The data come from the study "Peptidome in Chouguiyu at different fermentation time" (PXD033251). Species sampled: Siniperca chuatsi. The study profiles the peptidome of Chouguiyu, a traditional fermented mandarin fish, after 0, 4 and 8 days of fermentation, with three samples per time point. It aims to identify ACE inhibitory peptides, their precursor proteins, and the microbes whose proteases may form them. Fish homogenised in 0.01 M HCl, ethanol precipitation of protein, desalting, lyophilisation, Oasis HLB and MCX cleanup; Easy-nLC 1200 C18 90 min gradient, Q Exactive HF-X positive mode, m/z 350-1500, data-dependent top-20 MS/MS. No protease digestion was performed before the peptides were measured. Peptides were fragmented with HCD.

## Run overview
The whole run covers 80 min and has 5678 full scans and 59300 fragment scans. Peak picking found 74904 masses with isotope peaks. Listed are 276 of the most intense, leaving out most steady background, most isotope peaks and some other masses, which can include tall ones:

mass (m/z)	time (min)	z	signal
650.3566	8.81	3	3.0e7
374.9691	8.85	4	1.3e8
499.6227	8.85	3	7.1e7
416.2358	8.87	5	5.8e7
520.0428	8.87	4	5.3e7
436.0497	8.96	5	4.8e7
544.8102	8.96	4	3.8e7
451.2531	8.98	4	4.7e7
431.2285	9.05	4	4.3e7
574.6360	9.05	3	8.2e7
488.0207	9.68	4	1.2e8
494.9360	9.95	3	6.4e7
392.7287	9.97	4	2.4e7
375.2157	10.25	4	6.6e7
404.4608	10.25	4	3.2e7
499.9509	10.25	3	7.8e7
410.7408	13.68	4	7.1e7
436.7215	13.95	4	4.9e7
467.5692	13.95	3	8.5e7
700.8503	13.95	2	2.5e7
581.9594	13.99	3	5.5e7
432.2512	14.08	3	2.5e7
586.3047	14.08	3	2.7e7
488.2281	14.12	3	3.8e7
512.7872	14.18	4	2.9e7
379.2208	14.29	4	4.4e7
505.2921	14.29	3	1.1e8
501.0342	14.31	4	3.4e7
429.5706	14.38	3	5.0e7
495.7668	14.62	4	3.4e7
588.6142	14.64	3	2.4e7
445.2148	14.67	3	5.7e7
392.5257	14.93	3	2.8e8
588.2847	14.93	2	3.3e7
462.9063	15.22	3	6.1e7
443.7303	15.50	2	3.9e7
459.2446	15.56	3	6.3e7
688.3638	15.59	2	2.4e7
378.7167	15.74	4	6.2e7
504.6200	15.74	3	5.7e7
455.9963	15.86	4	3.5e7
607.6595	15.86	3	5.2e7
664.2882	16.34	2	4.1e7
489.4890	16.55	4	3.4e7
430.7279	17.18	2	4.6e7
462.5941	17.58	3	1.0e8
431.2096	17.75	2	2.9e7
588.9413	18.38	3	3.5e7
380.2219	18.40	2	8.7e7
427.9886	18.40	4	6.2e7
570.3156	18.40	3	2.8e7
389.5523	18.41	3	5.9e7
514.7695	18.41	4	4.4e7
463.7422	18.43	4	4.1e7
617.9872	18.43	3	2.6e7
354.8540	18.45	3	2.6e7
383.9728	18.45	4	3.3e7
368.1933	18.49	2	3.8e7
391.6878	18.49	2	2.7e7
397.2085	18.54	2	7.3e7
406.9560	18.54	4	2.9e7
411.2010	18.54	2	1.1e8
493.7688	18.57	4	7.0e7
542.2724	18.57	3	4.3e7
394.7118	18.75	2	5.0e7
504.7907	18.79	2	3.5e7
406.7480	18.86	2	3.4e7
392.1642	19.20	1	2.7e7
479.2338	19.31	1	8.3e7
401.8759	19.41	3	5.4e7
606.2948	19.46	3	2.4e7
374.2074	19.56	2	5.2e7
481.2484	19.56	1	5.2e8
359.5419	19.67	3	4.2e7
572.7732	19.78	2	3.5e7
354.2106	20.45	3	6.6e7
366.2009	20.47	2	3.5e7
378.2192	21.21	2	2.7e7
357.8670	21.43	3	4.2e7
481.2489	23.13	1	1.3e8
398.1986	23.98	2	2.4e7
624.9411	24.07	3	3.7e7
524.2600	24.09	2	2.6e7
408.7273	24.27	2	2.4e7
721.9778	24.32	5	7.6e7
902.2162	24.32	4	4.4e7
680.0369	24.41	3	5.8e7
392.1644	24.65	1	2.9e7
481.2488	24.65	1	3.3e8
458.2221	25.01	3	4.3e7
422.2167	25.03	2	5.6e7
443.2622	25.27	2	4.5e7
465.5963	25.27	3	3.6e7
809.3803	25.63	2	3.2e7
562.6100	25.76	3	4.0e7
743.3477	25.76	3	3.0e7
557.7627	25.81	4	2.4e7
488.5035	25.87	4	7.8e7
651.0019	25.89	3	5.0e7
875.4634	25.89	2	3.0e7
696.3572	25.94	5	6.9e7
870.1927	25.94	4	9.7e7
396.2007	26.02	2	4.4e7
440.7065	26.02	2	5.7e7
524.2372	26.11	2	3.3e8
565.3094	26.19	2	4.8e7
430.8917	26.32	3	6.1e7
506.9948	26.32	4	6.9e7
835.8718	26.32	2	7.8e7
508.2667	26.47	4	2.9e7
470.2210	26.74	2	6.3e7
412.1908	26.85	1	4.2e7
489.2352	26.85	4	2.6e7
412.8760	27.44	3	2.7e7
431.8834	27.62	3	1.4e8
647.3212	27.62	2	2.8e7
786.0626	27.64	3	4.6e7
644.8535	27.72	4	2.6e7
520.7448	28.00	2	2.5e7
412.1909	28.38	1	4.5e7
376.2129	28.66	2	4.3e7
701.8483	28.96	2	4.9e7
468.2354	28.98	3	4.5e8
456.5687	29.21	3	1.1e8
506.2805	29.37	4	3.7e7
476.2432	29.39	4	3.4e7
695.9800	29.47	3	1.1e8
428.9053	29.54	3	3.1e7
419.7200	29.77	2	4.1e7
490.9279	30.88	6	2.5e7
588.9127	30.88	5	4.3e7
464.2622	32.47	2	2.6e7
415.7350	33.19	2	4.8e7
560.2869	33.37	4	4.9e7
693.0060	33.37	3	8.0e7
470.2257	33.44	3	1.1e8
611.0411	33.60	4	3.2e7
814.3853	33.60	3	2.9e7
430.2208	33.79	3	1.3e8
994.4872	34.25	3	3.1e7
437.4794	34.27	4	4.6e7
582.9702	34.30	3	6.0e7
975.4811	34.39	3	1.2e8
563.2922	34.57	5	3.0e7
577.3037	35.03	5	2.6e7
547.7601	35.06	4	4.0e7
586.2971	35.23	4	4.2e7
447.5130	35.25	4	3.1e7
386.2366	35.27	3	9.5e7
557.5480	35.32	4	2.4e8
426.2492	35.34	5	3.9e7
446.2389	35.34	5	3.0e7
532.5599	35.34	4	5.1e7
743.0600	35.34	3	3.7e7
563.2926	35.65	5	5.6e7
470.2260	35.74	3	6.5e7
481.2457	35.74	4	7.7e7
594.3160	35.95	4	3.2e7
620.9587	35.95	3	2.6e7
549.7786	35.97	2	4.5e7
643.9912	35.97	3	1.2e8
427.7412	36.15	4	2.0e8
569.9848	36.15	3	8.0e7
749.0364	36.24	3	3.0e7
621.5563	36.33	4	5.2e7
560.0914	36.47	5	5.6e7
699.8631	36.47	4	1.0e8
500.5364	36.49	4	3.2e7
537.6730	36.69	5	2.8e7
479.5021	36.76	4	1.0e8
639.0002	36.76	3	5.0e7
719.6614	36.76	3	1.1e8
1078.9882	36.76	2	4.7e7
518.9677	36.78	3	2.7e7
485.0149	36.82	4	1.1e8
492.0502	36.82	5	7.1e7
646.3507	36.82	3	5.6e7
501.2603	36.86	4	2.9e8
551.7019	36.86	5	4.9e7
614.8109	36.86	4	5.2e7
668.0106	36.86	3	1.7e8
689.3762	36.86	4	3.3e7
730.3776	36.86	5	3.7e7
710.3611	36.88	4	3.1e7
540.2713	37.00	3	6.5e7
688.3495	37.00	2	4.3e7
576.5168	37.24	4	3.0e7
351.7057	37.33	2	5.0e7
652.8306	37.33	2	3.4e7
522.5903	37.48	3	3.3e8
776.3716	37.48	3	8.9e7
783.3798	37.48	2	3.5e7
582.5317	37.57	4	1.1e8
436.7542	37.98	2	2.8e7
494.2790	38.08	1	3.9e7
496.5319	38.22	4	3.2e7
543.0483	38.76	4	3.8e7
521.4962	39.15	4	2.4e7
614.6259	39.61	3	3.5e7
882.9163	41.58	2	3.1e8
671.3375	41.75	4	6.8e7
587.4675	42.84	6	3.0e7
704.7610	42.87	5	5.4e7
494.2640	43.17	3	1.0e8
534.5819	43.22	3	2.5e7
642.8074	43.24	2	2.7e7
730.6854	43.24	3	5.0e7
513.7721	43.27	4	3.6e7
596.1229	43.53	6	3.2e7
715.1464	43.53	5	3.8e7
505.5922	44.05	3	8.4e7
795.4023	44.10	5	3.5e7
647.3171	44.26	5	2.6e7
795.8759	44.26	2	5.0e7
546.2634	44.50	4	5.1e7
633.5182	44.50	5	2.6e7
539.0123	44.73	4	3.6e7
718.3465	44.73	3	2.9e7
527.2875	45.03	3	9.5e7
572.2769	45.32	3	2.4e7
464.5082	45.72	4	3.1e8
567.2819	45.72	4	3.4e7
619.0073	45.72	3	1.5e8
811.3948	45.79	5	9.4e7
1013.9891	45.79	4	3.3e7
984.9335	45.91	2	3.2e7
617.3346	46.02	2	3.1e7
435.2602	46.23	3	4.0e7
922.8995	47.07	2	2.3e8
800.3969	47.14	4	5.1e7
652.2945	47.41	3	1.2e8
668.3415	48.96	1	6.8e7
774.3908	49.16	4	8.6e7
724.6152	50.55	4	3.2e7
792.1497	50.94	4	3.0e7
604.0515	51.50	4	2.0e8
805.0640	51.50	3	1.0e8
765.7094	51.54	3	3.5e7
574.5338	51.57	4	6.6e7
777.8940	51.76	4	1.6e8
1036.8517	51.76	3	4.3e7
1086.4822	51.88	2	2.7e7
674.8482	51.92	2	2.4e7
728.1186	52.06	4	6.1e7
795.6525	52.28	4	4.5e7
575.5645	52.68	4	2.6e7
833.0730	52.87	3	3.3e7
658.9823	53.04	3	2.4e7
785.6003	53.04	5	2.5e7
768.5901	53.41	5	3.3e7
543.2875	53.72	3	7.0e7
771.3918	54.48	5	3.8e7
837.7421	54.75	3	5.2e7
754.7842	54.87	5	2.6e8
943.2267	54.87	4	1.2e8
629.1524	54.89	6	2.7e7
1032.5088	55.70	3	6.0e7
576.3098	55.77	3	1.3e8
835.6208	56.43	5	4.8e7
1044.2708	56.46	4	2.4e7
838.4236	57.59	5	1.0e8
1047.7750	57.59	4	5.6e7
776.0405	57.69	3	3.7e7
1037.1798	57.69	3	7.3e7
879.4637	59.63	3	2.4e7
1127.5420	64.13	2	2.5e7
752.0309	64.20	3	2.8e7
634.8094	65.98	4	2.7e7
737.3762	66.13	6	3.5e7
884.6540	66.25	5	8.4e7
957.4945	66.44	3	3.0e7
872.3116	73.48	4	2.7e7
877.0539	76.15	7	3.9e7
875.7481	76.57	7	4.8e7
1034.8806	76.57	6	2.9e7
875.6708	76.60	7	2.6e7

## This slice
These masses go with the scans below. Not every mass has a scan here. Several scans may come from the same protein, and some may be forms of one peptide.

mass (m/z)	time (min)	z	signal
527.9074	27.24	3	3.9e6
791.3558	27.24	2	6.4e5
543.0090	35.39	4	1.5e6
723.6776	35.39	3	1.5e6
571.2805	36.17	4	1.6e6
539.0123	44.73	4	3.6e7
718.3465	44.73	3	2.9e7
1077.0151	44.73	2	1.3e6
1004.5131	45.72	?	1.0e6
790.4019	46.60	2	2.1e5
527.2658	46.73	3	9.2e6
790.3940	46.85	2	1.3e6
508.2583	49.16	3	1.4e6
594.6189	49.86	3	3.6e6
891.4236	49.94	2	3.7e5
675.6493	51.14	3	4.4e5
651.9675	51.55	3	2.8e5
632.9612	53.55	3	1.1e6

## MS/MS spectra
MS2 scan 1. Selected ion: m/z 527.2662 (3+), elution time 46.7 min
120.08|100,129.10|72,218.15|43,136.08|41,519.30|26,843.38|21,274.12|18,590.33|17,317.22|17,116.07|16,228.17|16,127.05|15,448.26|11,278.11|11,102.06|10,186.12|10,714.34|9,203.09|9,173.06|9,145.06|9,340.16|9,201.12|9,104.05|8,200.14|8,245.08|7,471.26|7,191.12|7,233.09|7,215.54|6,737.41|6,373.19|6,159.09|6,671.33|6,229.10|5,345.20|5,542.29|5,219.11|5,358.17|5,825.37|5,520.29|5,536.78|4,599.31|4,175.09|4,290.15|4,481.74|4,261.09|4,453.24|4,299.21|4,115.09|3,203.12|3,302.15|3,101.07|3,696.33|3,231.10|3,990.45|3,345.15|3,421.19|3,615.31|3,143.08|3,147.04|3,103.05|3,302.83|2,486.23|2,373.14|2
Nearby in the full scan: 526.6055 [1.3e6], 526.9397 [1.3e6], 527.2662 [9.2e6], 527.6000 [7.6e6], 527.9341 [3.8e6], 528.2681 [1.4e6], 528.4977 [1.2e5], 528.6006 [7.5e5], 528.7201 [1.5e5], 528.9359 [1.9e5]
Leading candidate: GDGKIGADEFAAMVKA 0.99
Peaks accounted for: 102.06 -> immonium E, 104.05 -> immonium M, 115.09 -> int(AA-CO), 120.08 -> immonium F, 143.08 -> int(AA), 145.06 -> a2, 173.06 -> b2, 175.09 -> int(AM-CO), 186.12 -> int(GK), 191.12 -> int(FA-CO), 200.14 -> y2-H2O, 201.12 -> y2-NH3, 203.09 -> int(AM), 218.15 -> y2, 219.11 -> int(FA), 228.17 -> int(VK), 245.08 -> int(DE), 274.12 -> int(AAM), 290.15 -> int(FAA), 299.21 -> y3-H2O, 302.15 -> int(AMV), 317.22 -> y3, 340.16 -> b4-H2O, 358.17 -> b4, 421.19 -> int(FAAM), 448.26 -> y4, 453.24 -> b5-H2O, 471.26 -> b5, 519.30 -> y5, 590.33 -> y6, 599.31 -> b7, 696.33 -> b8-H2O, 714.34 -> b8, 737.41 -> y7, 825.37 -> b9-H2O, 843.38 -> b9, 990.45 -> b10

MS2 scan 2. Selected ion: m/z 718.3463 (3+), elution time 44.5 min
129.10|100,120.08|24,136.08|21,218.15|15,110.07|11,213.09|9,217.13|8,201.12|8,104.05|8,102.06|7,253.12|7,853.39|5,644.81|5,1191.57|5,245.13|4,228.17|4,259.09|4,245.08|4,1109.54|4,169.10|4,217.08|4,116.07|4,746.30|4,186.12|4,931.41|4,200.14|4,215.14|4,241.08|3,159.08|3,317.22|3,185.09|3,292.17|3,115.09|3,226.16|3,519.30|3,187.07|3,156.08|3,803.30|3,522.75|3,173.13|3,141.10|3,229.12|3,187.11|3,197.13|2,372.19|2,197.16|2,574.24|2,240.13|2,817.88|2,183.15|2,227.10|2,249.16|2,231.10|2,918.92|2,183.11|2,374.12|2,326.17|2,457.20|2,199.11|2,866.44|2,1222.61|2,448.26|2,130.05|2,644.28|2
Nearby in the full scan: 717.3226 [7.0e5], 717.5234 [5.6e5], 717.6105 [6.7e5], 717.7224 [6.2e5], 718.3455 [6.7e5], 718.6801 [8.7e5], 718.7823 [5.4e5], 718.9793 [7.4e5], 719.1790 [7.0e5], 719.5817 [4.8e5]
Compared with scan 1, this peptide measures about 573.24 Da heavier. Shared peaks include scan 1's y2, y3, y4 and y5. Moved by the same mass: scan 1's b2 to 746.30 (b8 here), b4 to 931.41 (b10 here).
Leading candidate: KAGDSDGDGKIGADEFAAMVKA 0.99
Peaks accounted for: 102.06 -> immonium E, 104.05 -> immonium M, 120.08 -> b3-H2O 2+, 183.11 -> b2-NH3, 200.14 -> b2, 201.12 -> y2-NH3, 218.15 -> y2, 240.13 -> b3-NH3, 317.22 -> y3, 372.19 -> b4, 448.26 -> y4, 457.20 -> b10-H2O 2+, 519.30 -> y5, 522.75 -> b11 2+, 574.24 -> b6, 746.30 -> b8, 817.88 -> b17 2+, 853.39 -> b18 2+, 866.44 -> y8, 918.92 -> b19 2+, 931.41 -> b10, 1109.54 -> y11, 1222.61 -> y12

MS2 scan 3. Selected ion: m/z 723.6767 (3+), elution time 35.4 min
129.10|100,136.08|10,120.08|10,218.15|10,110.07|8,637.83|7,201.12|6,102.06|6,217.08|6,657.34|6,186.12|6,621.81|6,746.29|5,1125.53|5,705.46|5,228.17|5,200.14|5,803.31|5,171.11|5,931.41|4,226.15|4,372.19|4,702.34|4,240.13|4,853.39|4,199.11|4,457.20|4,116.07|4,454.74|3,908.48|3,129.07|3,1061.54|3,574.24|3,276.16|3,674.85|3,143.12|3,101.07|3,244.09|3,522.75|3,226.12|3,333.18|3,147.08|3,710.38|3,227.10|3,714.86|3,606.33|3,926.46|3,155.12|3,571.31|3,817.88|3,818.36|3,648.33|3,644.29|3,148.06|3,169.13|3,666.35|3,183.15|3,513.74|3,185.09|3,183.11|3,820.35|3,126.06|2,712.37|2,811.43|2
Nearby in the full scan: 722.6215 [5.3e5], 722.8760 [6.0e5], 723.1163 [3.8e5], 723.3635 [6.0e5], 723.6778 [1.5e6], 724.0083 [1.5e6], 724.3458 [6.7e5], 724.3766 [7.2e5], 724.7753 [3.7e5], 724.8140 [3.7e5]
Against scan 2, this peptide measures about 15.99 Da heavier. The peaks in common include scan 2's b4, b6, b8, b10, b11 2+, b17 2+, b18 2+ and y2. Shifted by that mass: that scan's y11 to 1125.53.
Leading candidate: KAGDSDGDGKIGADEFAAM[Oxidation]VKA 0.99
Peaks accounted for: 102.06 -> immonium E, 120.08 -> b3-H2O 2+, 183.11 -> b2-NH3, 200.14 -> b2, 201.12 -> y2-NH3, 218.15 -> y2, 240.13 -> b3-NH3, 244.09 -> int(AGD), 372.19 -> b4, 457.20 -> b10-H2O 2+, 513.74 -> b11-H2O 2+, 522.75 -> b11 2+, 574.24 -> b6, 606.33 -> y6, 644.29 -> b14 2+, 674.85 -> y13-H2O 2+, 702.34 -> p-CH4SO 3+, 712.37 -> y14 2+, 746.29 -> b8, 803.31 -> b9, 817.88 -> b17 2+, 853.39 -> b18 2+, 931.41 -> b10, 1125.53 -> y11

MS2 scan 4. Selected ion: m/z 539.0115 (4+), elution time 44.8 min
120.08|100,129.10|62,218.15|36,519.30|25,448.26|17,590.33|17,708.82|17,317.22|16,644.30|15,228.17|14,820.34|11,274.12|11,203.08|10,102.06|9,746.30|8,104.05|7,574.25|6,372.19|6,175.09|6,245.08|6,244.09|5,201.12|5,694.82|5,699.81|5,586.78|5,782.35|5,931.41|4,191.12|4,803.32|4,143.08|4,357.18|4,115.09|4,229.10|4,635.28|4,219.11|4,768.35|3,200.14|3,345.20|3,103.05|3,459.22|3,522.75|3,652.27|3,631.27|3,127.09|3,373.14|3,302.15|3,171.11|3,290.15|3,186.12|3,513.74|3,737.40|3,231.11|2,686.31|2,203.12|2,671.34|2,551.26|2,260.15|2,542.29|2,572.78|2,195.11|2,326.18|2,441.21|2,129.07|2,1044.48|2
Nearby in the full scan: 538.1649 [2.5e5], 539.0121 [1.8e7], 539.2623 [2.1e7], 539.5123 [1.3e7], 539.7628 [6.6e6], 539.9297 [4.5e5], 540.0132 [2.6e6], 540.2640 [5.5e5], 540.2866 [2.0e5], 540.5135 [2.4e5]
Same neutral mass as scan 2, in a different charge state and at about the same time. Recurring here: scan 2's b6, b8, b10, b11 2+, y2, y3, y4 and y5.
Leading candidate: KAGDSDGDGKIGADEFAAMVKA 0.99
Peaks accounted for: 102.06 -> immonium E, 104.05 -> immonium M, 115.09 -> int(AA-CO), 120.08 -> b3-H2O 2+, 129.07 -> int(AG), 143.08 -> int(AA), 171.11 -> int(IG), 175.09 -> int(AM-CO), 186.12 -> int(GK), 191.12 -> int(FA-CO), 200.14 -> b2, 201.12 -> y2-NH3, 203.08 -> int(AM), 203.12 -> int(MV-CO), 218.15 -> y2, 219.11 -> int(FA), 228.17 -> int(VK), 231.11 -> int(MV), 244.09 -> int(AGD), 245.08 -> int(DE), 260.15 -> y5 2+, 274.12 -> int(AAM), 290.15 -> int(FAA), 302.15 -> int(AMV), 317.22 -> y3, 357.18 -> int(IGAD), 372.19 -> b4, 373.14 -> int(GADE), 441.21 -> b5-H2O, 448.26 -> y4, 459.22 -> b5, 513.74 -> b11-H2O 2+, 519.30 -> y5, 522.75 -> b11 2+, 551.26 -> b12 2+, 574.25 -> b6, 586.78 -> b13 2+, 590.33 -> y6, 631.27 -> b7, 635.28 -> b14-H2O 2+, 644.30 -> b14 2+, 699.81 -> b15-H2O 2+, 708.82 -> b15 2+, 737.40 -> y7, 746.30 -> b8, 782.35 -> b16 2+, 803.32 -> b9, 931.41 -> b10

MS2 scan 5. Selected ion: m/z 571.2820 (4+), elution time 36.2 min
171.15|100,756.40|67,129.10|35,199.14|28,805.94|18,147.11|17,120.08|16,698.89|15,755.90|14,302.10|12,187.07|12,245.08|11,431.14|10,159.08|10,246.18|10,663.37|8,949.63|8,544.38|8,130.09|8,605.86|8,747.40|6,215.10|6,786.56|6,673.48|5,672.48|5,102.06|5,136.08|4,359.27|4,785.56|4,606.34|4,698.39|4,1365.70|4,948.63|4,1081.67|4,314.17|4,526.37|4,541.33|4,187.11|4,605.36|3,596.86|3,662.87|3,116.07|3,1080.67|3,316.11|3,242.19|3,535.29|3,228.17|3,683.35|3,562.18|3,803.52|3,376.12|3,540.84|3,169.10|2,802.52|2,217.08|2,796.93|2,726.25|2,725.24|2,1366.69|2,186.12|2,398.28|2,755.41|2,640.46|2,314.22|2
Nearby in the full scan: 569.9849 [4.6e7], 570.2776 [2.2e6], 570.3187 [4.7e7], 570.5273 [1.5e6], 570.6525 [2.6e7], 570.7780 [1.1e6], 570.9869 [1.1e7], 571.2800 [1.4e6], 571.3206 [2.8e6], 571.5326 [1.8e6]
Leading candidate: LKAGDSDGDGKIGADEFAAM[Oxidation]VKA 0.60
Peaks accounted for: 102.06 -> immonium E, 120.08 -> immonium F, 242.19 -> b2, 535.29 -> y5, 1366.69 -> y13
Further peaks fit a co-eluting peptide: VVDADEMYLKGKLVK, charge 3, m/z 569.98; its peaks: 147.11 -> y1, 199.14 -> b2, 246.18 -> y2, 314.17 -> b3, 359.27 -> y3, 544.38 -> y5, 672.48 -> y6, 785.56 -> y7, 948.63 -> y8

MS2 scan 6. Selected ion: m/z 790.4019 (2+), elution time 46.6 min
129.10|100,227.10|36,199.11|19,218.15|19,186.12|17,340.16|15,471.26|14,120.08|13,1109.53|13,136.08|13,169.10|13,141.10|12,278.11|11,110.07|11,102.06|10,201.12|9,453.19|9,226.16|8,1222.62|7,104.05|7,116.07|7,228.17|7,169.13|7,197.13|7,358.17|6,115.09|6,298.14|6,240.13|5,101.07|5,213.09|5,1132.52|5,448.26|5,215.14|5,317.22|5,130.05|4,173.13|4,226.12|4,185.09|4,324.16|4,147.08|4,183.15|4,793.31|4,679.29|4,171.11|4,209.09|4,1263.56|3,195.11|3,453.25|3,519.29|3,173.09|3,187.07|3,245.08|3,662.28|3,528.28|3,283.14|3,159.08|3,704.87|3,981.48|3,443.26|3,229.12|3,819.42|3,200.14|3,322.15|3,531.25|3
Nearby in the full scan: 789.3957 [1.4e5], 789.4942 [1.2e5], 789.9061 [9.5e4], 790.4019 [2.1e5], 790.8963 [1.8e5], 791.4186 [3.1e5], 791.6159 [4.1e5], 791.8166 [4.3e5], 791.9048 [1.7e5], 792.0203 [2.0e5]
The same neutral mass as scan 1, at another charge and at about the same time. Recurring here: scan 1's b4, b5, y2, y3, y4 and y5.
Leading candidate: GDGKIGADEFAAMVKA 0.90
Peaks accounted for: 102.06 -> immonium E, 104.05 -> immonium M, 120.08 -> immonium F, 200.14 -> y2-H2O, 201.12 -> y2-NH3, 218.15 -> y2, 317.22 -> y3, 340.16 -> b4-H2O, 358.17 -> b4, 443.26 -> a5, 448.26 -> y4, 453.25 -> b5-H2O, 471.26 -> b5, 519.29 -> y5, 528.28 -> b6, 531.25 -> b11 2+, 981.48 -> y9, 1109.53 -> y11, 1132.52 -> b12, 1222.62 -> y12, 1263.56 -> b13

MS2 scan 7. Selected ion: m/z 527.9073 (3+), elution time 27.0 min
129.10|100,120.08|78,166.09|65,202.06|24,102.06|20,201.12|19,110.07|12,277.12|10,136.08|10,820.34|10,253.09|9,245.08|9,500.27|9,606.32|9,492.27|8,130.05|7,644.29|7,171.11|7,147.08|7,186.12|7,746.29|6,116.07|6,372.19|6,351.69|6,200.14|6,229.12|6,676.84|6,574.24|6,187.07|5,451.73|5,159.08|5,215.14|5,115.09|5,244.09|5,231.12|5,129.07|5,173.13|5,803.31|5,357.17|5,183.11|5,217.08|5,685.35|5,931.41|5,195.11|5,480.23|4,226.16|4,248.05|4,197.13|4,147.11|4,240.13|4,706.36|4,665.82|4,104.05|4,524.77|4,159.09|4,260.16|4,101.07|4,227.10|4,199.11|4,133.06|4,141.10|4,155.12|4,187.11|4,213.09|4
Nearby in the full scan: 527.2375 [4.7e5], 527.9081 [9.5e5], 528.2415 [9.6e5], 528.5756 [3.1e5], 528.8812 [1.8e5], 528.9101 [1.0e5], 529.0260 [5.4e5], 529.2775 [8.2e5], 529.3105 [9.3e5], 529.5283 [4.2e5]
Compared with scan 4, the neutral mass is about 571.32 Da lighter. The peaks in common include that scan's b2, b4, b6, b8, b9, b10 and b14 2+. Moved by the same mass: scan 4's y7 to 166.09 (y1 here).
Leading candidate: KAGDSDGDGKIGADEF 0.99
Peaks accounted for: 102.06 -> immonium E, 120.08 -> b3-H2O 2+, 166.09 -> y1, 183.11 -> b2-NH3, 200.14 -> b2, 240.13 -> b3-NH3, 244.09 -> int(AGD), 277.12 -> y2-H2O, 357.17 -> int(IGAD), 372.19 -> b4, 574.24 -> b6, 644.29 -> b14 2+, 746.29 -> b8, 803.31 -> b9, 931.41 -> b10

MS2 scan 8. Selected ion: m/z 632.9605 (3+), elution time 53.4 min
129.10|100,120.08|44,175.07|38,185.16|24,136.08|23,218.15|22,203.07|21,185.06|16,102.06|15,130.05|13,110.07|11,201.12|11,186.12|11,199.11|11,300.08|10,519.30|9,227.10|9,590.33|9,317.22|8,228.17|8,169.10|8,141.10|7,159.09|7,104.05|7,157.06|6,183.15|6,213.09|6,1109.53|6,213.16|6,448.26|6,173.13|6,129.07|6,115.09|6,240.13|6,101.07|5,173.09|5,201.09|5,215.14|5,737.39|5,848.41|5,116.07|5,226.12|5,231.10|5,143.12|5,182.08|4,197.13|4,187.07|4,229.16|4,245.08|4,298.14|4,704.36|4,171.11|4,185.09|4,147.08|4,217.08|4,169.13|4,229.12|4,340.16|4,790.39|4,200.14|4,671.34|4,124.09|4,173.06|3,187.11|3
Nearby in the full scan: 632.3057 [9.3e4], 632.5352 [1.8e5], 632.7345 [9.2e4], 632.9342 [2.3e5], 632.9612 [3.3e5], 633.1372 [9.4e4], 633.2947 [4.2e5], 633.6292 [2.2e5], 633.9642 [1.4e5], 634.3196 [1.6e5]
Compared with scan 4, the neutral mass is about 256.16 Da lighter. Shared peaks include scan 4's y2, y3, y4, y5, y6 and y7. Shifted by that mass: scan 4's b5 to 203.07 (b2 here).
Leading candidate: DSDGDGKIGADEFAAMVKA 0.99
Peaks accounted for: 102.06 -> immonium E, 104.05 -> immonium M, 120.08 -> immonium F, 175.07 -> a2, 185.06 -> b2-H2O, 200.14 -> y2-H2O, 201.12 -> y2-NH3, 203.07 -> b2, 218.15 -> y2, 300.08 -> b3-H2O, 317.22 -> y3, 448.26 -> y4, 519.30 -> y5, 590.33 -> y6, 704.36 -> y14 2+, 737.39 -> y7, 790.39 -> y16 2+, 1109.53 -> y11

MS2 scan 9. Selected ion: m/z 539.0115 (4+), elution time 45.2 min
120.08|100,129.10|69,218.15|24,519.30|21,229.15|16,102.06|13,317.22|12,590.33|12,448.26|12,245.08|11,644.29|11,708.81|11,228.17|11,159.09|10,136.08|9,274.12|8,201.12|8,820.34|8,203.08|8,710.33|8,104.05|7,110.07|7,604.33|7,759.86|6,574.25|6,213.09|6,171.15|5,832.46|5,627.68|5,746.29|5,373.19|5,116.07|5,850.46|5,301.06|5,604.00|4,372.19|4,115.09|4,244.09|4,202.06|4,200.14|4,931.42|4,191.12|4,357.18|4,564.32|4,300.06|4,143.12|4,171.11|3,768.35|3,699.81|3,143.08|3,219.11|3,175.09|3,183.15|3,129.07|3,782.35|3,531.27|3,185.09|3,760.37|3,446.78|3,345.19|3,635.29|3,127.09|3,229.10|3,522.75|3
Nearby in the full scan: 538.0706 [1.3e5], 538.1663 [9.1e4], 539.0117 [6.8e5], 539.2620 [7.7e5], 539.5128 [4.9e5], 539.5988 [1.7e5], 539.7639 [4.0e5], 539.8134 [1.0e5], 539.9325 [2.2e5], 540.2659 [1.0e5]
Same precursor as scan 4 and at about the same time. Shared peaks include that scan's b14 2+, b15 2+, b16 2+, y2, y3, y4, y5 and y6.
Leading candidate: KAGDSDGDGKIGADEFAAMVKA 0.99
Peaks accounted for: 102.06 -> immonium E, 104.05 -> immonium M, 115.09 -> int(AA-CO), 120.08 -> b3-H2O 2+, 129.07 -> int(AG), 143.08 -> int(AA), 143.12 -> int(IG-CO), 171.11 -> int(IG), 175.09 -> int(AM-CO), 191.12 -> int(FA-CO), 200.14 -> b2, 201.12 -> y2-NH3, 203.08 -> int(AM), 218.15 -> y2, 219.11 -> int(FA), 228.17 -> int(VK), 244.09 -> int(AGD), 245.08 -> int(DE), 274.12 -> int(AAM), 317.22 -> y3, 357.18 -> int(IGAD), 372.19 -> b4, 373.19 -> int(AAMV), 448.26 -> y4, 519.30 -> y5, 522.75 -> b11 2+, 574.25 -> b6, 590.33 -> y6, 635.29 -> b14-H2O 2+, 644.29 -> b14 2+, 699.81 -> b15-H2O 2+, 708.81 -> b15 2+, 746.29 -> b8, 782.35 -> b16 2+, 931.42 -> b10

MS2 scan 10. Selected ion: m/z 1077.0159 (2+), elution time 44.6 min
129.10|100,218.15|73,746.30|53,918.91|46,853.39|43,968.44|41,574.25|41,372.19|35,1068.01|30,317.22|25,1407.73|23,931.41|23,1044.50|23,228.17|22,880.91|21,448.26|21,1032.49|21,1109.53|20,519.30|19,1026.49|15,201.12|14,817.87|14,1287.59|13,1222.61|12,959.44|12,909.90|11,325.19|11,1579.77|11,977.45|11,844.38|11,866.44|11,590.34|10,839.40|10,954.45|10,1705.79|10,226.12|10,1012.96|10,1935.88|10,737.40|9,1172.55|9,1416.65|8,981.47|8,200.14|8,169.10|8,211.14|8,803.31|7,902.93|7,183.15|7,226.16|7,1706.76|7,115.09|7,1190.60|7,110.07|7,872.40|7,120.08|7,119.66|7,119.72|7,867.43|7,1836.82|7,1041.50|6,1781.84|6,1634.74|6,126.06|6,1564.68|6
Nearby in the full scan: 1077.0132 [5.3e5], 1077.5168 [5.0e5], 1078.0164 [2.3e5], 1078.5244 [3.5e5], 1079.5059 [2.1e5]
Same neutral mass as scan 2, at another charge and at about the same time. The peaks in common include scan 2's b19 2+, y2, y3, y4, y5, y8, y11 and y12.
Leading candidate: KAGDSDGDGKIGADEFAAMVKA 0.99
Peaks accounted for: 120.08 -> immonium F, 200.14 -> b2, 201.12 -> y2-NH3, 218.15 -> y2, 228.17 -> int(VK), 317.22 -> y3, 372.19 -> b4, 448.26 -> y4, 519.30 -> y5, 574.25 -> b6, 590.34 -> y6, 737.40 -> y7, 746.30 -> b8, 803.31 -> b9, 817.87 -> b17 2+, 839.40 -> y17-NH3 2+, 844.38 -> b18-H2O 2+, 853.39 -> b18 2+, 866.44 -> y8, 909.90 -> b19-H2O 2+, 918.91 -> b19 2+, 931.41 -> b10, 959.44 -> b20-H2O 2+, 968.44 -> b20 2+, 977.45 -> y20 2+, 981.47 -> y9, 1012.96 -> y21 2+, 1026.49 -> b11-H2O, 1032.49 -> b21 2+, 1044.50 -> b11, 1068.01 -> p-H2O 2+, 1109.53 -> y11, 1172.55 -> b13, 1222.61 -> y12, 1287.59 -> b14, 1407.73 -> y14, 1579.77 -> y16, 1634.74 -> b17, 1781.84 -> y18, 1836.82 -> b19, 1935.88 -> b20

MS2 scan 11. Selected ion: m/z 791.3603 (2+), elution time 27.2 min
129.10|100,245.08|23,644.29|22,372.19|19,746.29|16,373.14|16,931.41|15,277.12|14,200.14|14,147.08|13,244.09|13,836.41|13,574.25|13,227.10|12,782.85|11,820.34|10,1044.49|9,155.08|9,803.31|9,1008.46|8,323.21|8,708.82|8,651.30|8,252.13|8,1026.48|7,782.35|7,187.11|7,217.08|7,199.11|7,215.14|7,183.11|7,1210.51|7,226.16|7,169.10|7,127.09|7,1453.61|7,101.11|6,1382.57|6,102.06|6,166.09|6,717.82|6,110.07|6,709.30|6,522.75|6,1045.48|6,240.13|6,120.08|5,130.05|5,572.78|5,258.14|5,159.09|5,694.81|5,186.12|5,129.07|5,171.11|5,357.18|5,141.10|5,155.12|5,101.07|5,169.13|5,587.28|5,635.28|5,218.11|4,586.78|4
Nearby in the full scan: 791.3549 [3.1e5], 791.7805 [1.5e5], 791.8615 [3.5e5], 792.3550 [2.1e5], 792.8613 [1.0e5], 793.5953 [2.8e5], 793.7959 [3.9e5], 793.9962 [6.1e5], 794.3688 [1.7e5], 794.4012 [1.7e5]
Same neutral mass as scan 7, at another charge and at about the same time. Shared peaks include scan 7's b2, b4, b6, b8, b9, b10, b14 2+ and y1.
Leading candidate: KAGDSDGDGKIGADEF 0.99
Peaks accounted for: 101.07 -> int(AG-CO), 101.11 -> a1, 102.06 -> immonium E, 120.08 -> immonium F, 129.07 -> int(AG), 166.09 -> y1, 171.11 -> int(IG), 183.11 -> b2-NH3, 186.12 -> int(GK), 200.14 -> b2, 217.08 -> int(DE-CO), 240.13 -> b3-NH3, 244.09 -> int(AGD), 245.08 -> int(DE), 277.12 -> y2-H2O, 357.18 -> int(IGAD), 372.19 -> b4, 373.14 -> int(GADE), 522.75 -> b11 2+, 574.25 -> b6, 586.78 -> b13 2+, 587.28 -> b13 2+ isotope, 635.28 -> b14-H2O 2+, 644.29 -> b14 2+, 651.30 -> y6, 708.82 -> b15 2+, 746.29 -> b8, 782.35 -> p-H2O 2+, 782.85 -> p-NH3 2+, 803.31 -> b9, 836.41 -> y8, 931.41 -> b10, 1008.46 -> y10, 1026.48 -> b11-H2O, 1044.49 -> b11, 1210.51 -> y12, 1382.57 -> y14, 1453.61 -> y15

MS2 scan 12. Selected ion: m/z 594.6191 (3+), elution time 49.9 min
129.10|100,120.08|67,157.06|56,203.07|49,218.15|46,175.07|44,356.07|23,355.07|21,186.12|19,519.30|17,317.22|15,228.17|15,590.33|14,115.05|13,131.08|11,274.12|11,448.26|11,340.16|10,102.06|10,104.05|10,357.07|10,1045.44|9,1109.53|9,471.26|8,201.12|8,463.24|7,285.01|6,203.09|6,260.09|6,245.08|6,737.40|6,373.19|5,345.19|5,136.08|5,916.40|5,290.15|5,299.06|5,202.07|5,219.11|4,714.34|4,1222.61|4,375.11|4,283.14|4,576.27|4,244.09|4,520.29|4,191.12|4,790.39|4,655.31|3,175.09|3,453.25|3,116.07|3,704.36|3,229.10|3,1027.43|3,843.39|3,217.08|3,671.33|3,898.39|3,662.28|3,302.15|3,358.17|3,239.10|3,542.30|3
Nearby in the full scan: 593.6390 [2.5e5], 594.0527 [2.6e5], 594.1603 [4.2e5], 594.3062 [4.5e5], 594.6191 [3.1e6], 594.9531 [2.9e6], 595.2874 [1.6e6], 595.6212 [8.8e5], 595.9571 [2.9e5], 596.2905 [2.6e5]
Relative to scan 8, this peptide measures about 115.02 Da lighter. The peaks in common include that scan's y2, y3, y4, y5, y6, y7, y11 and y16 2+.
Leading candidate: SDGDGKIGADEFAAMVKA 0.99
Peaks accounted for: 102.06 -> immonium E, 104.05 -> immonium M, 120.08 -> immonium F, 175.07 -> a2, 175.09 -> int(AM-CO), 186.12 -> int(GK), 191.12 -> int(FA-CO), 201.12 -> y2-NH3, 203.07 -> b2, 203.09 -> int(AM), 217.08 -> int(DE-CO), 218.15 -> y2, 219.11 -> int(FA), 228.17 -> int(VK), 244.09 -> int(GAD), 245.08 -> int(DE), 260.09 -> b3, 274.12 -> int(AAM), 290.15 -> int(FAA), 302.15 -> int(AMV), 317.22 -> y3, 358.17 -> int(GDGK), 373.19 -> int(AAMV), 375.11 -> b4, 448.26 -> y4, 519.30 -> y5, 590.33 -> y6, 655.31 -> b7-H2O, 737.40 -> y7, 790.39 -> y16 2+, 898.39 -> b10-H2O, 916.40 -> b10, 1027.43 -> b11-H2O, 1045.44 -> b11, 1109.53 -> y11, 1222.61 -> y12

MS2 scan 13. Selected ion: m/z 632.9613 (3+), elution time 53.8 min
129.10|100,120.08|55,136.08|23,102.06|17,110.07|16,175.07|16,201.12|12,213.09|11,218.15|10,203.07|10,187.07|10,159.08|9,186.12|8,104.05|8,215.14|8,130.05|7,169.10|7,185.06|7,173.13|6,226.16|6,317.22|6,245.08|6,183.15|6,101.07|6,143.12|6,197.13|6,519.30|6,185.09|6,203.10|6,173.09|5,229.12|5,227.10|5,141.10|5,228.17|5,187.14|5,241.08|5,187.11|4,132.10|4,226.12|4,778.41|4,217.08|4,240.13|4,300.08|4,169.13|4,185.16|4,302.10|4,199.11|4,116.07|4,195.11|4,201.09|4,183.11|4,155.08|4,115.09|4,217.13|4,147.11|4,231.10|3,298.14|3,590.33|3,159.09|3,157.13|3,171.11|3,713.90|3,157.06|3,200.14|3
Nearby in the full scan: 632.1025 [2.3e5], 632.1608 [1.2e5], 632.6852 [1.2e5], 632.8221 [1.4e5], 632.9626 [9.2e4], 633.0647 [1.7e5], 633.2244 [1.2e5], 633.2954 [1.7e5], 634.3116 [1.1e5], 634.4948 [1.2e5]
Same precursor as scan 8 and at about the same time. The peaks in common include that scan's b2, y2, y3, y5 and y6.
Leading candidate: DSDGDGKIGADEFAAMVKA 0.90
Peaks accounted for: 102.06 -> immonium E, 104.05 -> immonium M, 120.08 -> immonium F, 175.07 -> a2, 185.06 -> b2-H2O, 200.14 -> y2-H2O, 201.12 -> y2-NH3, 203.07 -> b2, 218.15 -> y2, 300.08 -> b3-H2O, 317.22 -> y3, 519.30 -> y5, 590.33 -> y6

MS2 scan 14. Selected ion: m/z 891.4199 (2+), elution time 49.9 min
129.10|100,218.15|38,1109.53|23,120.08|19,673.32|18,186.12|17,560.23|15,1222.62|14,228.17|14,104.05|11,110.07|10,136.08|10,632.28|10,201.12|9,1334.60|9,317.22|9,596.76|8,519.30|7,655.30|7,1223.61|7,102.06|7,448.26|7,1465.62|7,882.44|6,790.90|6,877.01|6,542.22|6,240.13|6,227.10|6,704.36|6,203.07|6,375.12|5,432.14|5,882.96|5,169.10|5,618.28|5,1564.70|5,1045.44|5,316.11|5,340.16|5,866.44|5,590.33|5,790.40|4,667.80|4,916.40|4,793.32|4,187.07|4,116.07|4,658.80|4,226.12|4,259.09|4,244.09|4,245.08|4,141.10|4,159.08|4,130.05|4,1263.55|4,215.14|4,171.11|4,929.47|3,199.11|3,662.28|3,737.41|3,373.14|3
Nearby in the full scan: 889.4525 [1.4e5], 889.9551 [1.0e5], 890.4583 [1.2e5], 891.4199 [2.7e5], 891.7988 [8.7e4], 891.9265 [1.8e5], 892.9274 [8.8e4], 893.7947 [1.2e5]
The same neutral mass as scan 12, in a different charge state and at about the same time. Recurring here: scan 12's y3, y4, y5, y6, y7, y11, y12 and y16 2+.
Leading candidate: SDGDGKIGADEFAAMVKA 0.90
Peaks accounted for: 102.06 -> immonium E, 104.05 -> immonium M, 120.08 -> immonium F, 159.08 -> int(AD-CO), 171.11 -> int(IG), 186.12 -> int(GK), 187.07 -> int(AD), 201.12 -> y2-NH3, 203.07 -> b2, 218.15 -> y2, 228.17 -> int(VK), 244.09 -> int(GAD), 245.08 -> int(DE), 316.11 -> int(ADE), 317.22 -> y3, 373.14 -> int(GADE), 375.12 -> b4, 432.14 -> b5, 448.26 -> y4, 519.30 -> y5, 542.22 -> b6-H2O, 560.23 -> b6, 590.33 -> y6, 596.76 -> b12 2+, 632.28 -> b13 2+, 655.30 -> b7-H2O, 658.80 -> b14-H2O 2+, 667.80 -> b14 2+, 673.32 -> b7, 704.36 -> y14 2+, 737.41 -> y7, 790.40 -> y16 2+, 790.90 -> y16 2+ isotope, 866.44 -> y8, 916.40 -> b10, 1045.44 -> b11, 1109.53 -> y11, 1222.62 -> y12, 1263.55 -> b13, 1334.60 -> b14, 1465.62 -> b15, 1564.70 -> b16

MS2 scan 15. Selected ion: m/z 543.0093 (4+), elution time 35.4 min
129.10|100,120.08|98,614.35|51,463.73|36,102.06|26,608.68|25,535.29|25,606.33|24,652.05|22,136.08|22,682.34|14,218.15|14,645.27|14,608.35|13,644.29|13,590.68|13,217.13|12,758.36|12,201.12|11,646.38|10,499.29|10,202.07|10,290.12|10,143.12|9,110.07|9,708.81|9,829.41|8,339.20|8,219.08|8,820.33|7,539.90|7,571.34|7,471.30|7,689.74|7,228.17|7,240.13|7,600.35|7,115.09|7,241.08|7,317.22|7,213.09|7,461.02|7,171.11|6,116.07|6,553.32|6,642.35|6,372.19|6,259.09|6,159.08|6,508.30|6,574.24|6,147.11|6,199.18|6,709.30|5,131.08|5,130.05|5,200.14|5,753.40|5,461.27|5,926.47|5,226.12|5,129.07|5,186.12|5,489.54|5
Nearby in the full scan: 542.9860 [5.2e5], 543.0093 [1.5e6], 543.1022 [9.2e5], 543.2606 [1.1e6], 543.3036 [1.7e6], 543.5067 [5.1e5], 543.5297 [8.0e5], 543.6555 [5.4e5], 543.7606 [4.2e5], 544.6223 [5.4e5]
Same neutral mass as scan 3, in a different charge state and at about the same time. Recurring here: that scan's b2, b4, b6, b14 2+, y2 and y6.
Leading candidate: KAGDSDGDGKIGADEFAAM[Oxidation]VKA 0.90
Peaks accounted for: 102.06 -> immonium E, 120.08 -> b3-H2O 2+, 200.14 -> b2, 201.12 -> y2-NH3, 218.15 -> y2, 240.13 -> b3-NH3, 290.12 -> int(AAM[Oxidation]), 317.22 -> y3, 372.19 -> b4, 535.29 -> y5, 574.24 -> b6, 606.33 -> y6, 644.29 -> b14 2+, 708.81 -> b15 2+, 753.40 -> y7

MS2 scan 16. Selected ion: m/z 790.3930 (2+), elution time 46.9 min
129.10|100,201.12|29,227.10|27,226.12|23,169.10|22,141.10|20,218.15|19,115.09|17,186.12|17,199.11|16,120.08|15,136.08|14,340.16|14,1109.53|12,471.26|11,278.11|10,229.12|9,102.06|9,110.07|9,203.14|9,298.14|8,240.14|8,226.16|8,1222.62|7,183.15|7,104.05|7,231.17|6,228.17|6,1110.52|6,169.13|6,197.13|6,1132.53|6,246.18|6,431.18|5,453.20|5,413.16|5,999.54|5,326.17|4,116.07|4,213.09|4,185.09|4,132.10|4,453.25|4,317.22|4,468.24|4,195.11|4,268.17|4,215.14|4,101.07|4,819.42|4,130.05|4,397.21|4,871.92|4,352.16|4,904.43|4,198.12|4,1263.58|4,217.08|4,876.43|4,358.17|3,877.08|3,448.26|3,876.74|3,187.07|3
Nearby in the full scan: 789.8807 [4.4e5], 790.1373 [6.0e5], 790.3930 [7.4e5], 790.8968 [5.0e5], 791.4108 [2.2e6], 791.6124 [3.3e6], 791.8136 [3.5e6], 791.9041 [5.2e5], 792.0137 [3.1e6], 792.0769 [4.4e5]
Same neutral mass as scan 1, in a different charge state and at about the same time. Recurring here: that scan's b4, b5, y2, y3 and y4.
Leading candidate: GDGKIGADEFAAMVKA 0.90
Peaks accounted for: 102.06 -> immonium E, 104.05 -> immonium M, 120.08 -> immonium F, 201.12 -> y2-NH3, 218.15 -> y2, 317.22 -> y3, 340.16 -> b4-H2O, 358.17 -> b4, 448.26 -> y4, 453.25 -> b5-H2O, 471.26 -> b5, 1109.53 -> y11, 1132.53 -> b12, 1222.62 -> y12, 1263.58 -> b13

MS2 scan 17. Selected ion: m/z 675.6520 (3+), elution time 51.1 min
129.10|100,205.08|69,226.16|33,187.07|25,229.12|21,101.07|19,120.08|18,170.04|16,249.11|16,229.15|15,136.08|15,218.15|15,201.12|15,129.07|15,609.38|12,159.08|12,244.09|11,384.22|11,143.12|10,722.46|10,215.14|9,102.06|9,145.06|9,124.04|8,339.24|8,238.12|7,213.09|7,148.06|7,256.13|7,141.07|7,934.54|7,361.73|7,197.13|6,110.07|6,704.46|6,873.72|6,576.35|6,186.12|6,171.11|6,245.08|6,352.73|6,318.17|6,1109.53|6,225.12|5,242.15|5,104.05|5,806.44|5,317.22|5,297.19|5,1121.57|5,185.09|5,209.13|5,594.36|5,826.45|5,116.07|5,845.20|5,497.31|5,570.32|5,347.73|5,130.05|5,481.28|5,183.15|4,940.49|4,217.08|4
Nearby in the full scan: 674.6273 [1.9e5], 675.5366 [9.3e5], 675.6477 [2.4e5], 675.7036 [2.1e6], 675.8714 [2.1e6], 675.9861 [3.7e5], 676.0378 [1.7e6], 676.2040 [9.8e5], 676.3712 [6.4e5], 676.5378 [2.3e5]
Relative to scan 8, the neutral mass is about 128.07 Da heavier. Recurring here: scan 8's y2, y3 and y11.
Leading candidate: AGDSDGDGKIGADEFAAMVKA 0.90
Peaks accounted for: 101.07 -> a2, 102.06 -> immonium E, 104.05 -> immonium M, 120.08 -> immonium F, 129.07 -> b2, 201.12 -> y2-NH3, 218.15 -> y2, 244.09 -> b3, 317.22 -> y3, 1109.53 -> y11

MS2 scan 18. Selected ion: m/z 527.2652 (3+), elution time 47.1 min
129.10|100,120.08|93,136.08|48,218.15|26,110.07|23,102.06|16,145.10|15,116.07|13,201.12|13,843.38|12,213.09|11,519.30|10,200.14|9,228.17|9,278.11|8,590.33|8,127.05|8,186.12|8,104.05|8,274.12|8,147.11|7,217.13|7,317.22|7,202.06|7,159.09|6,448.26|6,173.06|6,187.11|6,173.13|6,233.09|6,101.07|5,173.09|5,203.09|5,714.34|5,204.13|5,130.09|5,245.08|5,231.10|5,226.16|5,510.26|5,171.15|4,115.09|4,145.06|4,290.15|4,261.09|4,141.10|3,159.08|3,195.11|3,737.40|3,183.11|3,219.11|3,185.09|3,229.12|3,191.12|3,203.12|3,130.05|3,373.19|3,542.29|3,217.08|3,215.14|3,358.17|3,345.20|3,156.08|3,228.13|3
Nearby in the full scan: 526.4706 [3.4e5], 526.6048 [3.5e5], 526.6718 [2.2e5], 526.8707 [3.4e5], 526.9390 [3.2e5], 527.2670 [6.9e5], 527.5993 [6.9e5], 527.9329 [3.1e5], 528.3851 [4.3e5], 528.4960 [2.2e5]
The same neutral mass as scan 16, at another charge and at about the same time. Shared peaks include that scan's b4, y2, y3 and y4.
Leading candidate: GDGKIGADEFAAMVKA 0.99
Peaks accounted for: 102.06 -> immonium E, 104.05 -> immonium M, 120.08 -> immonium F, 145.06 -> a2, 173.06 -> b2, 200.14 -> y2-H2O, 201.12 -> y2-NH3, 218.15 -> y2, 274.12 -> int(AAM), 290.15 -> int(FAA), 317.22 -> y3, 358.17 -> b4, 373.19 -> int(AAMV), 448.26 -> y4, 510.26 -> b6-H2O, 519.30 -> y5, 590.33 -> y6, 714.34 -> b8, 737.40 -> y7, 843.38 -> b9

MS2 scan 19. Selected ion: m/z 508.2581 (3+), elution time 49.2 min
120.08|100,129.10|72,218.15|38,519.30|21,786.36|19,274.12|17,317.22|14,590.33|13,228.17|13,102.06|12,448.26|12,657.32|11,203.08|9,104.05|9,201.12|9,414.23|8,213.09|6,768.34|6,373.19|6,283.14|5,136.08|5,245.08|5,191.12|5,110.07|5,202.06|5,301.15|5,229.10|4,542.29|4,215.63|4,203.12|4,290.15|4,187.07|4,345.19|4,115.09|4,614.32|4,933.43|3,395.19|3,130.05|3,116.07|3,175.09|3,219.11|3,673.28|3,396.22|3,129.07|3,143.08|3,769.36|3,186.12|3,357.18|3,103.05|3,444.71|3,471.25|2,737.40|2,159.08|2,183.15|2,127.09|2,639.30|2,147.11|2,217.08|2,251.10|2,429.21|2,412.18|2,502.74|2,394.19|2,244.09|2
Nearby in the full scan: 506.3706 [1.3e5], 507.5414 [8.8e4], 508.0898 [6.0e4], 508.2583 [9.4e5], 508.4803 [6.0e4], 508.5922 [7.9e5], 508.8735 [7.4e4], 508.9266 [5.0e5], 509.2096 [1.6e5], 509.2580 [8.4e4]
Compared with scan 16, the neutral mass is about 57.02 Da lighter. Recurring here: that scan's y2, y3 and y4. Shifted by that mass: scan 16's b4 to 301.15 (b3 here), b5 to 414.23 (b4 here).
Leading candidate: DGKIGADEFAAMVKA 0.99
Peaks accounted for: 102.06 -> immonium E, 104.05 -> immonium M, 115.09 -> int(AA-CO), 120.08 -> immonium F, 129.07 -> int(GA), 143.08 -> int(AA), 159.08 -> int(AD-CO), 175.09 -> int(AM-CO), 186.12 -> int(GK), 187.07 -> int(AD), 191.12 -> int(FA-CO), 201.12 -> y2-NH3, 203.08 -> int(AM), 217.08 -> int(DE-CO), 218.15 -> y2, 219.11 -> int(FA), 228.17 -> int(VK), 244.09 -> int(GAD), 245.08 -> int(DE), 274.12 -> int(AAM), 283.14 -> b3-H2O, 290.15 -> int(FAA), 301.15 -> b3, 317.22 -> y3, 357.18 -> int(IGAD), 373.19 -> int(AAMV), 396.22 -> b4-H2O, 414.23 -> b4, 448.26 -> y4, 471.25 -> b5, 502.74 -> b10 2+, 519.30 -> y5, 542.29 -> b6, 590.33 -> y6, 657.32 -> b7, 737.40 -> y7, 786.36 -> b8, 933.43 -> b9

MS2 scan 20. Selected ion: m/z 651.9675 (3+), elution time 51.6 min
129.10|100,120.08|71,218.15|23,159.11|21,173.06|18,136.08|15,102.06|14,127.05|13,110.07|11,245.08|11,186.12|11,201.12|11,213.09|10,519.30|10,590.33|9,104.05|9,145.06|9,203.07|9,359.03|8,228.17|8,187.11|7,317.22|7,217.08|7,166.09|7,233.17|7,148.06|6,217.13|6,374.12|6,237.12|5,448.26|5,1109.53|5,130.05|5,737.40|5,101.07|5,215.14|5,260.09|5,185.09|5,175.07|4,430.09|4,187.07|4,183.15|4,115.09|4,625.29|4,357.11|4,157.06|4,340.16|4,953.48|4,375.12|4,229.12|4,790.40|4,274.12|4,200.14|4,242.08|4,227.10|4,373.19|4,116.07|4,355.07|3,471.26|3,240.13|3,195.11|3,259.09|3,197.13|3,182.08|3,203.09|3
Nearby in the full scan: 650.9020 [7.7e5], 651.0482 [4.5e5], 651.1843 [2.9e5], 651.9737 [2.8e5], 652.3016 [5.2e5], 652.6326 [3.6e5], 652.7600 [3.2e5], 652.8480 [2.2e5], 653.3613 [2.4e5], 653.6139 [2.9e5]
Compared with scan 13, this peptide measures about 57.02 Da heavier. Recurring here: scan 13's y2, y3, y5 and y6. Shifted by that mass: that scan's b2 to 260.09 (b3 here).
Leading candidate: GDSDGDGKIGADEFAAMVKA 0.99
Peaks accounted for: 102.06 -> immonium E, 104.05 -> immonium M, 120.08 -> immonium F, 145.06 -> a2, 159.11 -> y3 2+, 173.06 -> b2, 200.14 -> y2-H2O, 201.12 -> y2-NH3, 218.15 -> y2, 242.08 -> b3-H2O, 260.09 -> b3, 274.12 -> int(AAM), 317.22 -> y3, 357.11 -> b4-H2O, 373.19 -> int(AAMV), 375.12 -> b4, 448.26 -> y4, 519.30 -> y5, 590.33 -> y6, 737.40 -> y7, 790.40 -> y16 2+, 1109.53 -> y11

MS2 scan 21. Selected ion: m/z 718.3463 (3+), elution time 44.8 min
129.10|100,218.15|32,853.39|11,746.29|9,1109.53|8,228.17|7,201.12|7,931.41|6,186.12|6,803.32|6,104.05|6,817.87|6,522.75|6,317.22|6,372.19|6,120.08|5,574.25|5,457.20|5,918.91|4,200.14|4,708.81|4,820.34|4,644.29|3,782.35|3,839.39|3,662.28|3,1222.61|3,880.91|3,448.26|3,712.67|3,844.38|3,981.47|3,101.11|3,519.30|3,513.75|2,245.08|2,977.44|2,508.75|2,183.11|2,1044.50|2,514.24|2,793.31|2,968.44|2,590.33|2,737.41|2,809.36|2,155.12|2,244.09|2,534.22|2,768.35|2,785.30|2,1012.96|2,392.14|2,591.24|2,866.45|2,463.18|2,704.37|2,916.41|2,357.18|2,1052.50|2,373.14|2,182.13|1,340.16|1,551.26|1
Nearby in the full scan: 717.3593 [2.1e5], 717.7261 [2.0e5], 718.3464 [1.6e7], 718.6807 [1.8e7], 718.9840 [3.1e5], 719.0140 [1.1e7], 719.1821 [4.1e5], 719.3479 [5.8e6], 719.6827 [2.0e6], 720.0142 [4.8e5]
Same precursor as scan 2 and at about the same time. The peaks in common include scan 2's b19 2+, y2, y3, y4, y5, y8, y11 and y12.
Leading candidate: KAGDSDGDGKIGADEFAAMVKA 0.99
Peaks accounted for: 101.11 -> a1, 104.05 -> immonium M, 120.08 -> b3-H2O 2+, 182.13 -> b2-H2O, 183.11 -> b2-NH3, 186.12 -> int(GK), 200.14 -> b2, 201.12 -> y2-NH3, 218.15 -> y2, 228.17 -> int(VK), 244.09 -> int(AGD), 245.08 -> int(DE), 317.22 -> y3, 357.18 -> int(IGAD), 372.19 -> b4, 373.14 -> int(GADE), 392.14 -> int(DEF), 448.26 -> y4, 457.20 -> b10-H2O 2+, 463.18 -> int(ADEF), 513.75 -> b11-H2O 2+, 514.24 -> b11-NH3 2+, 519.30 -> y5, 522.75 -> b11 2+, 551.26 -> b12 2+, 574.25 -> b6, 590.33 -> y6, 644.29 -> b14 2+, 704.37 -> y14 2+, 708.81 -> b15 2+, 712.67 -> p-NH3 3+, 737.41 -> y7, 746.29 -> b8, 782.35 -> b16 2+, 785.30 -> b9-H2O, 803.32 -> b9, 809.36 -> b17-NH3 2+, 817.87 -> b17 2+, 839.39 -> y17-NH3 2+, 844.38 -> b18-H2O 2+, 853.39 -> b18 2+, 866.45 -> y8, 918.91 -> b19 2+, 931.41 -> b10, 968.44 -> b20 2+, 977.44 -> y20 2+, 981.47 -> y9, 1012.96 -> y21 2+, 1044.50 -> b11, 1052.50 -> y10, 1109.53 -> y11, 1222.61 -> y12

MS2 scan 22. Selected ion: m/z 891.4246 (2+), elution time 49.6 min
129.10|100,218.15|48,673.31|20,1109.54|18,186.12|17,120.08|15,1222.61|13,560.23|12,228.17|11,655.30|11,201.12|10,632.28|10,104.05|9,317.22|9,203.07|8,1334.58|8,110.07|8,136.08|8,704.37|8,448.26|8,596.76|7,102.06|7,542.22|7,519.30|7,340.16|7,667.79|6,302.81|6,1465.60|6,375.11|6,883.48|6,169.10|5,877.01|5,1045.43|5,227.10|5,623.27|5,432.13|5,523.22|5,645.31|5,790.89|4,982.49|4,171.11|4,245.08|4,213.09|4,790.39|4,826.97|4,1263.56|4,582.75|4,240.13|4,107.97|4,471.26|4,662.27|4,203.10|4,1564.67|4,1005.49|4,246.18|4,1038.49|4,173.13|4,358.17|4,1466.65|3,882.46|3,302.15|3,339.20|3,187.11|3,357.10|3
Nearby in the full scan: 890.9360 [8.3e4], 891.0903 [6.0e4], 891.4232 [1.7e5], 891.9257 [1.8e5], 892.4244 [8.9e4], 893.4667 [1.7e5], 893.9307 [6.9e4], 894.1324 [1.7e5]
The same neutral mass as scan 12, at another charge and at about the same time. Shared peaks include that scan's b11, y2, y3, y4, y5, y11, y12 and y16 2+.
Leading candidate: SDGDGKIGADEFAAMVKA 0.99
Peaks accounted for: 102.06 -> immonium E, 104.05 -> immonium M, 120.08 -> immonium F, 171.11 -> int(IG), 186.12 -> int(GK), 201.12 -> y2-NH3, 203.07 -> b2, 218.15 -> y2, 228.17 -> int(VK), 245.08 -> int(DE), 302.15 -> int(AMV), 317.22 -> y3, 357.10 -> b4-H2O, 358.17 -> int(GDGK), 375.11 -> b4, 432.13 -> b5, 448.26 -> y4, 519.30 -> y5, 523.22 -> b11 2+, 542.22 -> b6-H2O, 560.23 -> b6, 596.76 -> b12 2+, 623.27 -> b13-H2O 2+, 632.28 -> b13 2+, 655.30 -> b7-H2O, 667.79 -> b14 2+, 673.31 -> b7, 704.37 -> y14 2+, 790.39 -> y16 2+, 790.89 -> y16 2+ isotope, 1045.43 -> b11, 1109.54 -> y11, 1222.61 -> y12, 1263.56 -> b13, 1334.58 -> b14, 1465.60 -> b15, 1564.67 -> b16

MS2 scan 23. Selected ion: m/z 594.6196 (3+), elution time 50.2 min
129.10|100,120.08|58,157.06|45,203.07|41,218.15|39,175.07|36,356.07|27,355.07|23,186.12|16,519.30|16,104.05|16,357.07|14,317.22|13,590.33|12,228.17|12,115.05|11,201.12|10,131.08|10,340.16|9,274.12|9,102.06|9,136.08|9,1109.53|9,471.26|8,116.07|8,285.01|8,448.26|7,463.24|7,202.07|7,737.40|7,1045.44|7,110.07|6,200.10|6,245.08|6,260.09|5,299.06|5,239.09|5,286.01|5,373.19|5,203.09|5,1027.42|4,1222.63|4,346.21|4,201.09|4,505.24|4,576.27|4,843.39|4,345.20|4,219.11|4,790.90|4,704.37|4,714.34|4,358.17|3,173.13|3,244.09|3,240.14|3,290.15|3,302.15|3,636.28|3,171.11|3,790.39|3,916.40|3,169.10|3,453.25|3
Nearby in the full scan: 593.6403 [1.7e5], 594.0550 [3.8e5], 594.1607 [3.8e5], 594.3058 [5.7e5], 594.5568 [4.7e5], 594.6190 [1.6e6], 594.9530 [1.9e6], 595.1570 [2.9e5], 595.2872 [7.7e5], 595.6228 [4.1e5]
The same precursor as scan 12 and at about the same time. The peaks in common include scan 12's y3, y4, y5, y6, y7, y11, y12 and y16 2+.
Leading candidate: SDGDGKIGADEFAAMVKA 0.99
Peaks accounted for: 102.06 -> immonium E, 104.05 -> immonium M, 120.08 -> immonium F, 171.11 -> int(IG), 175.07 -> a2, 186.12 -> int(GK), 201.12 -> y2-NH3, 203.07 -> b2, 203.09 -> int(AM), 218.15 -> y2, 219.11 -> int(FA), 228.17 -> int(VK), 244.09 -> int(GAD), 245.08 -> int(DE), 260.09 -> b3, 274.12 -> int(AAM), 290.15 -> int(FAA), 302.15 -> int(AMV), 317.22 -> y3, 358.17 -> int(GDGK), 373.19 -> int(AAMV), 448.26 -> y4, 519.30 -> y5, 590.33 -> y6, 704.37 -> y14 2+, 737.40 -> y7, 790.39 -> y16 2+, 790.90 -> y16 2+ isotope, 916.40 -> b10, 1027.42 -> b11-H2O, 1045.44 -> b11, 1109.53 -> y11, 1222.63 -> y12

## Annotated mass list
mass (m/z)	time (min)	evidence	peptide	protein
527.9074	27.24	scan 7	KAGDSDGDGKIGADEF	Parvalbumin (D2KQG1)
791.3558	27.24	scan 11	KAGDSDGDGKIGADEF	Parvalbumin (D2KQG1)
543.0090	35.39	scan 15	KAGDSDGDGKIGADEFAAM[Oxidation]VKA	Parvalbumin (D2KQG1)
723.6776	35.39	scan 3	KAGDSDGDGKIGADEFAAM[Oxidation]VKA	Parvalbumin (D2KQG1)
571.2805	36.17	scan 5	LKAGDSDGDGKIGADEFAAM[Oxidation]VKA (uncertain)	Parvalbumin (D2KQG1), if the peptide is right
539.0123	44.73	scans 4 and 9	KAGDSDGDGKIGADEFAAMVKA	Parvalbumin (D2KQG1)
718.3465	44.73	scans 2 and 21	KAGDSDGDGKIGADEFAAMVKA	Parvalbumin (D2KQG1)
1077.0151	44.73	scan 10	KAGDSDGDGKIGADEFAAMVKA	Parvalbumin (D2KQG1)
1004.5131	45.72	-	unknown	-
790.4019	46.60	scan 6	GDGKIGADEFAAMVKA	Parvalbumin (D2KQG1)
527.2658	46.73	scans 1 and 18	GDGKIGADEFAAMVKA	Parvalbumin (D2KQG1)
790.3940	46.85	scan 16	GDGKIGADEFAAMVKA	Parvalbumin (D2KQG1)
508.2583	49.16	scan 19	DGKIGADEFAAMVKA	Parvalbumin (D2KQG1)
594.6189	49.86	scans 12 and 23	SDGDGKIGADEFAAMVKA	Parvalbumin (D2KQG1)
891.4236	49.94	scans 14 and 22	SDGDGKIGADEFAAMVKA	Parvalbumin (D2KQG1)
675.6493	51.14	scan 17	AGDSDGDGKIGADEFAAMVKA	Parvalbumin (D2KQG1)
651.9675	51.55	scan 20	GDSDGDGKIGADEFAAMVKA	Parvalbumin (D2KQG1)
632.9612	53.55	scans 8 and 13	DSDGDGKIGADEFAAMVKA	Parvalbumin (D2KQG1)

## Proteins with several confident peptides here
- Scans 1, 2, 3, 4, 6, 7, 8, 9, 10, 11, 12, 13, 14, 15, 16, 17, 18, 19, 20, 21, 22 and 23: 8 peptides of Parvalbumin (D2KQG1, Siniperca chuatsi). These scans cover residues 88-109 of its 109 residues. Scan 5 may belong here too.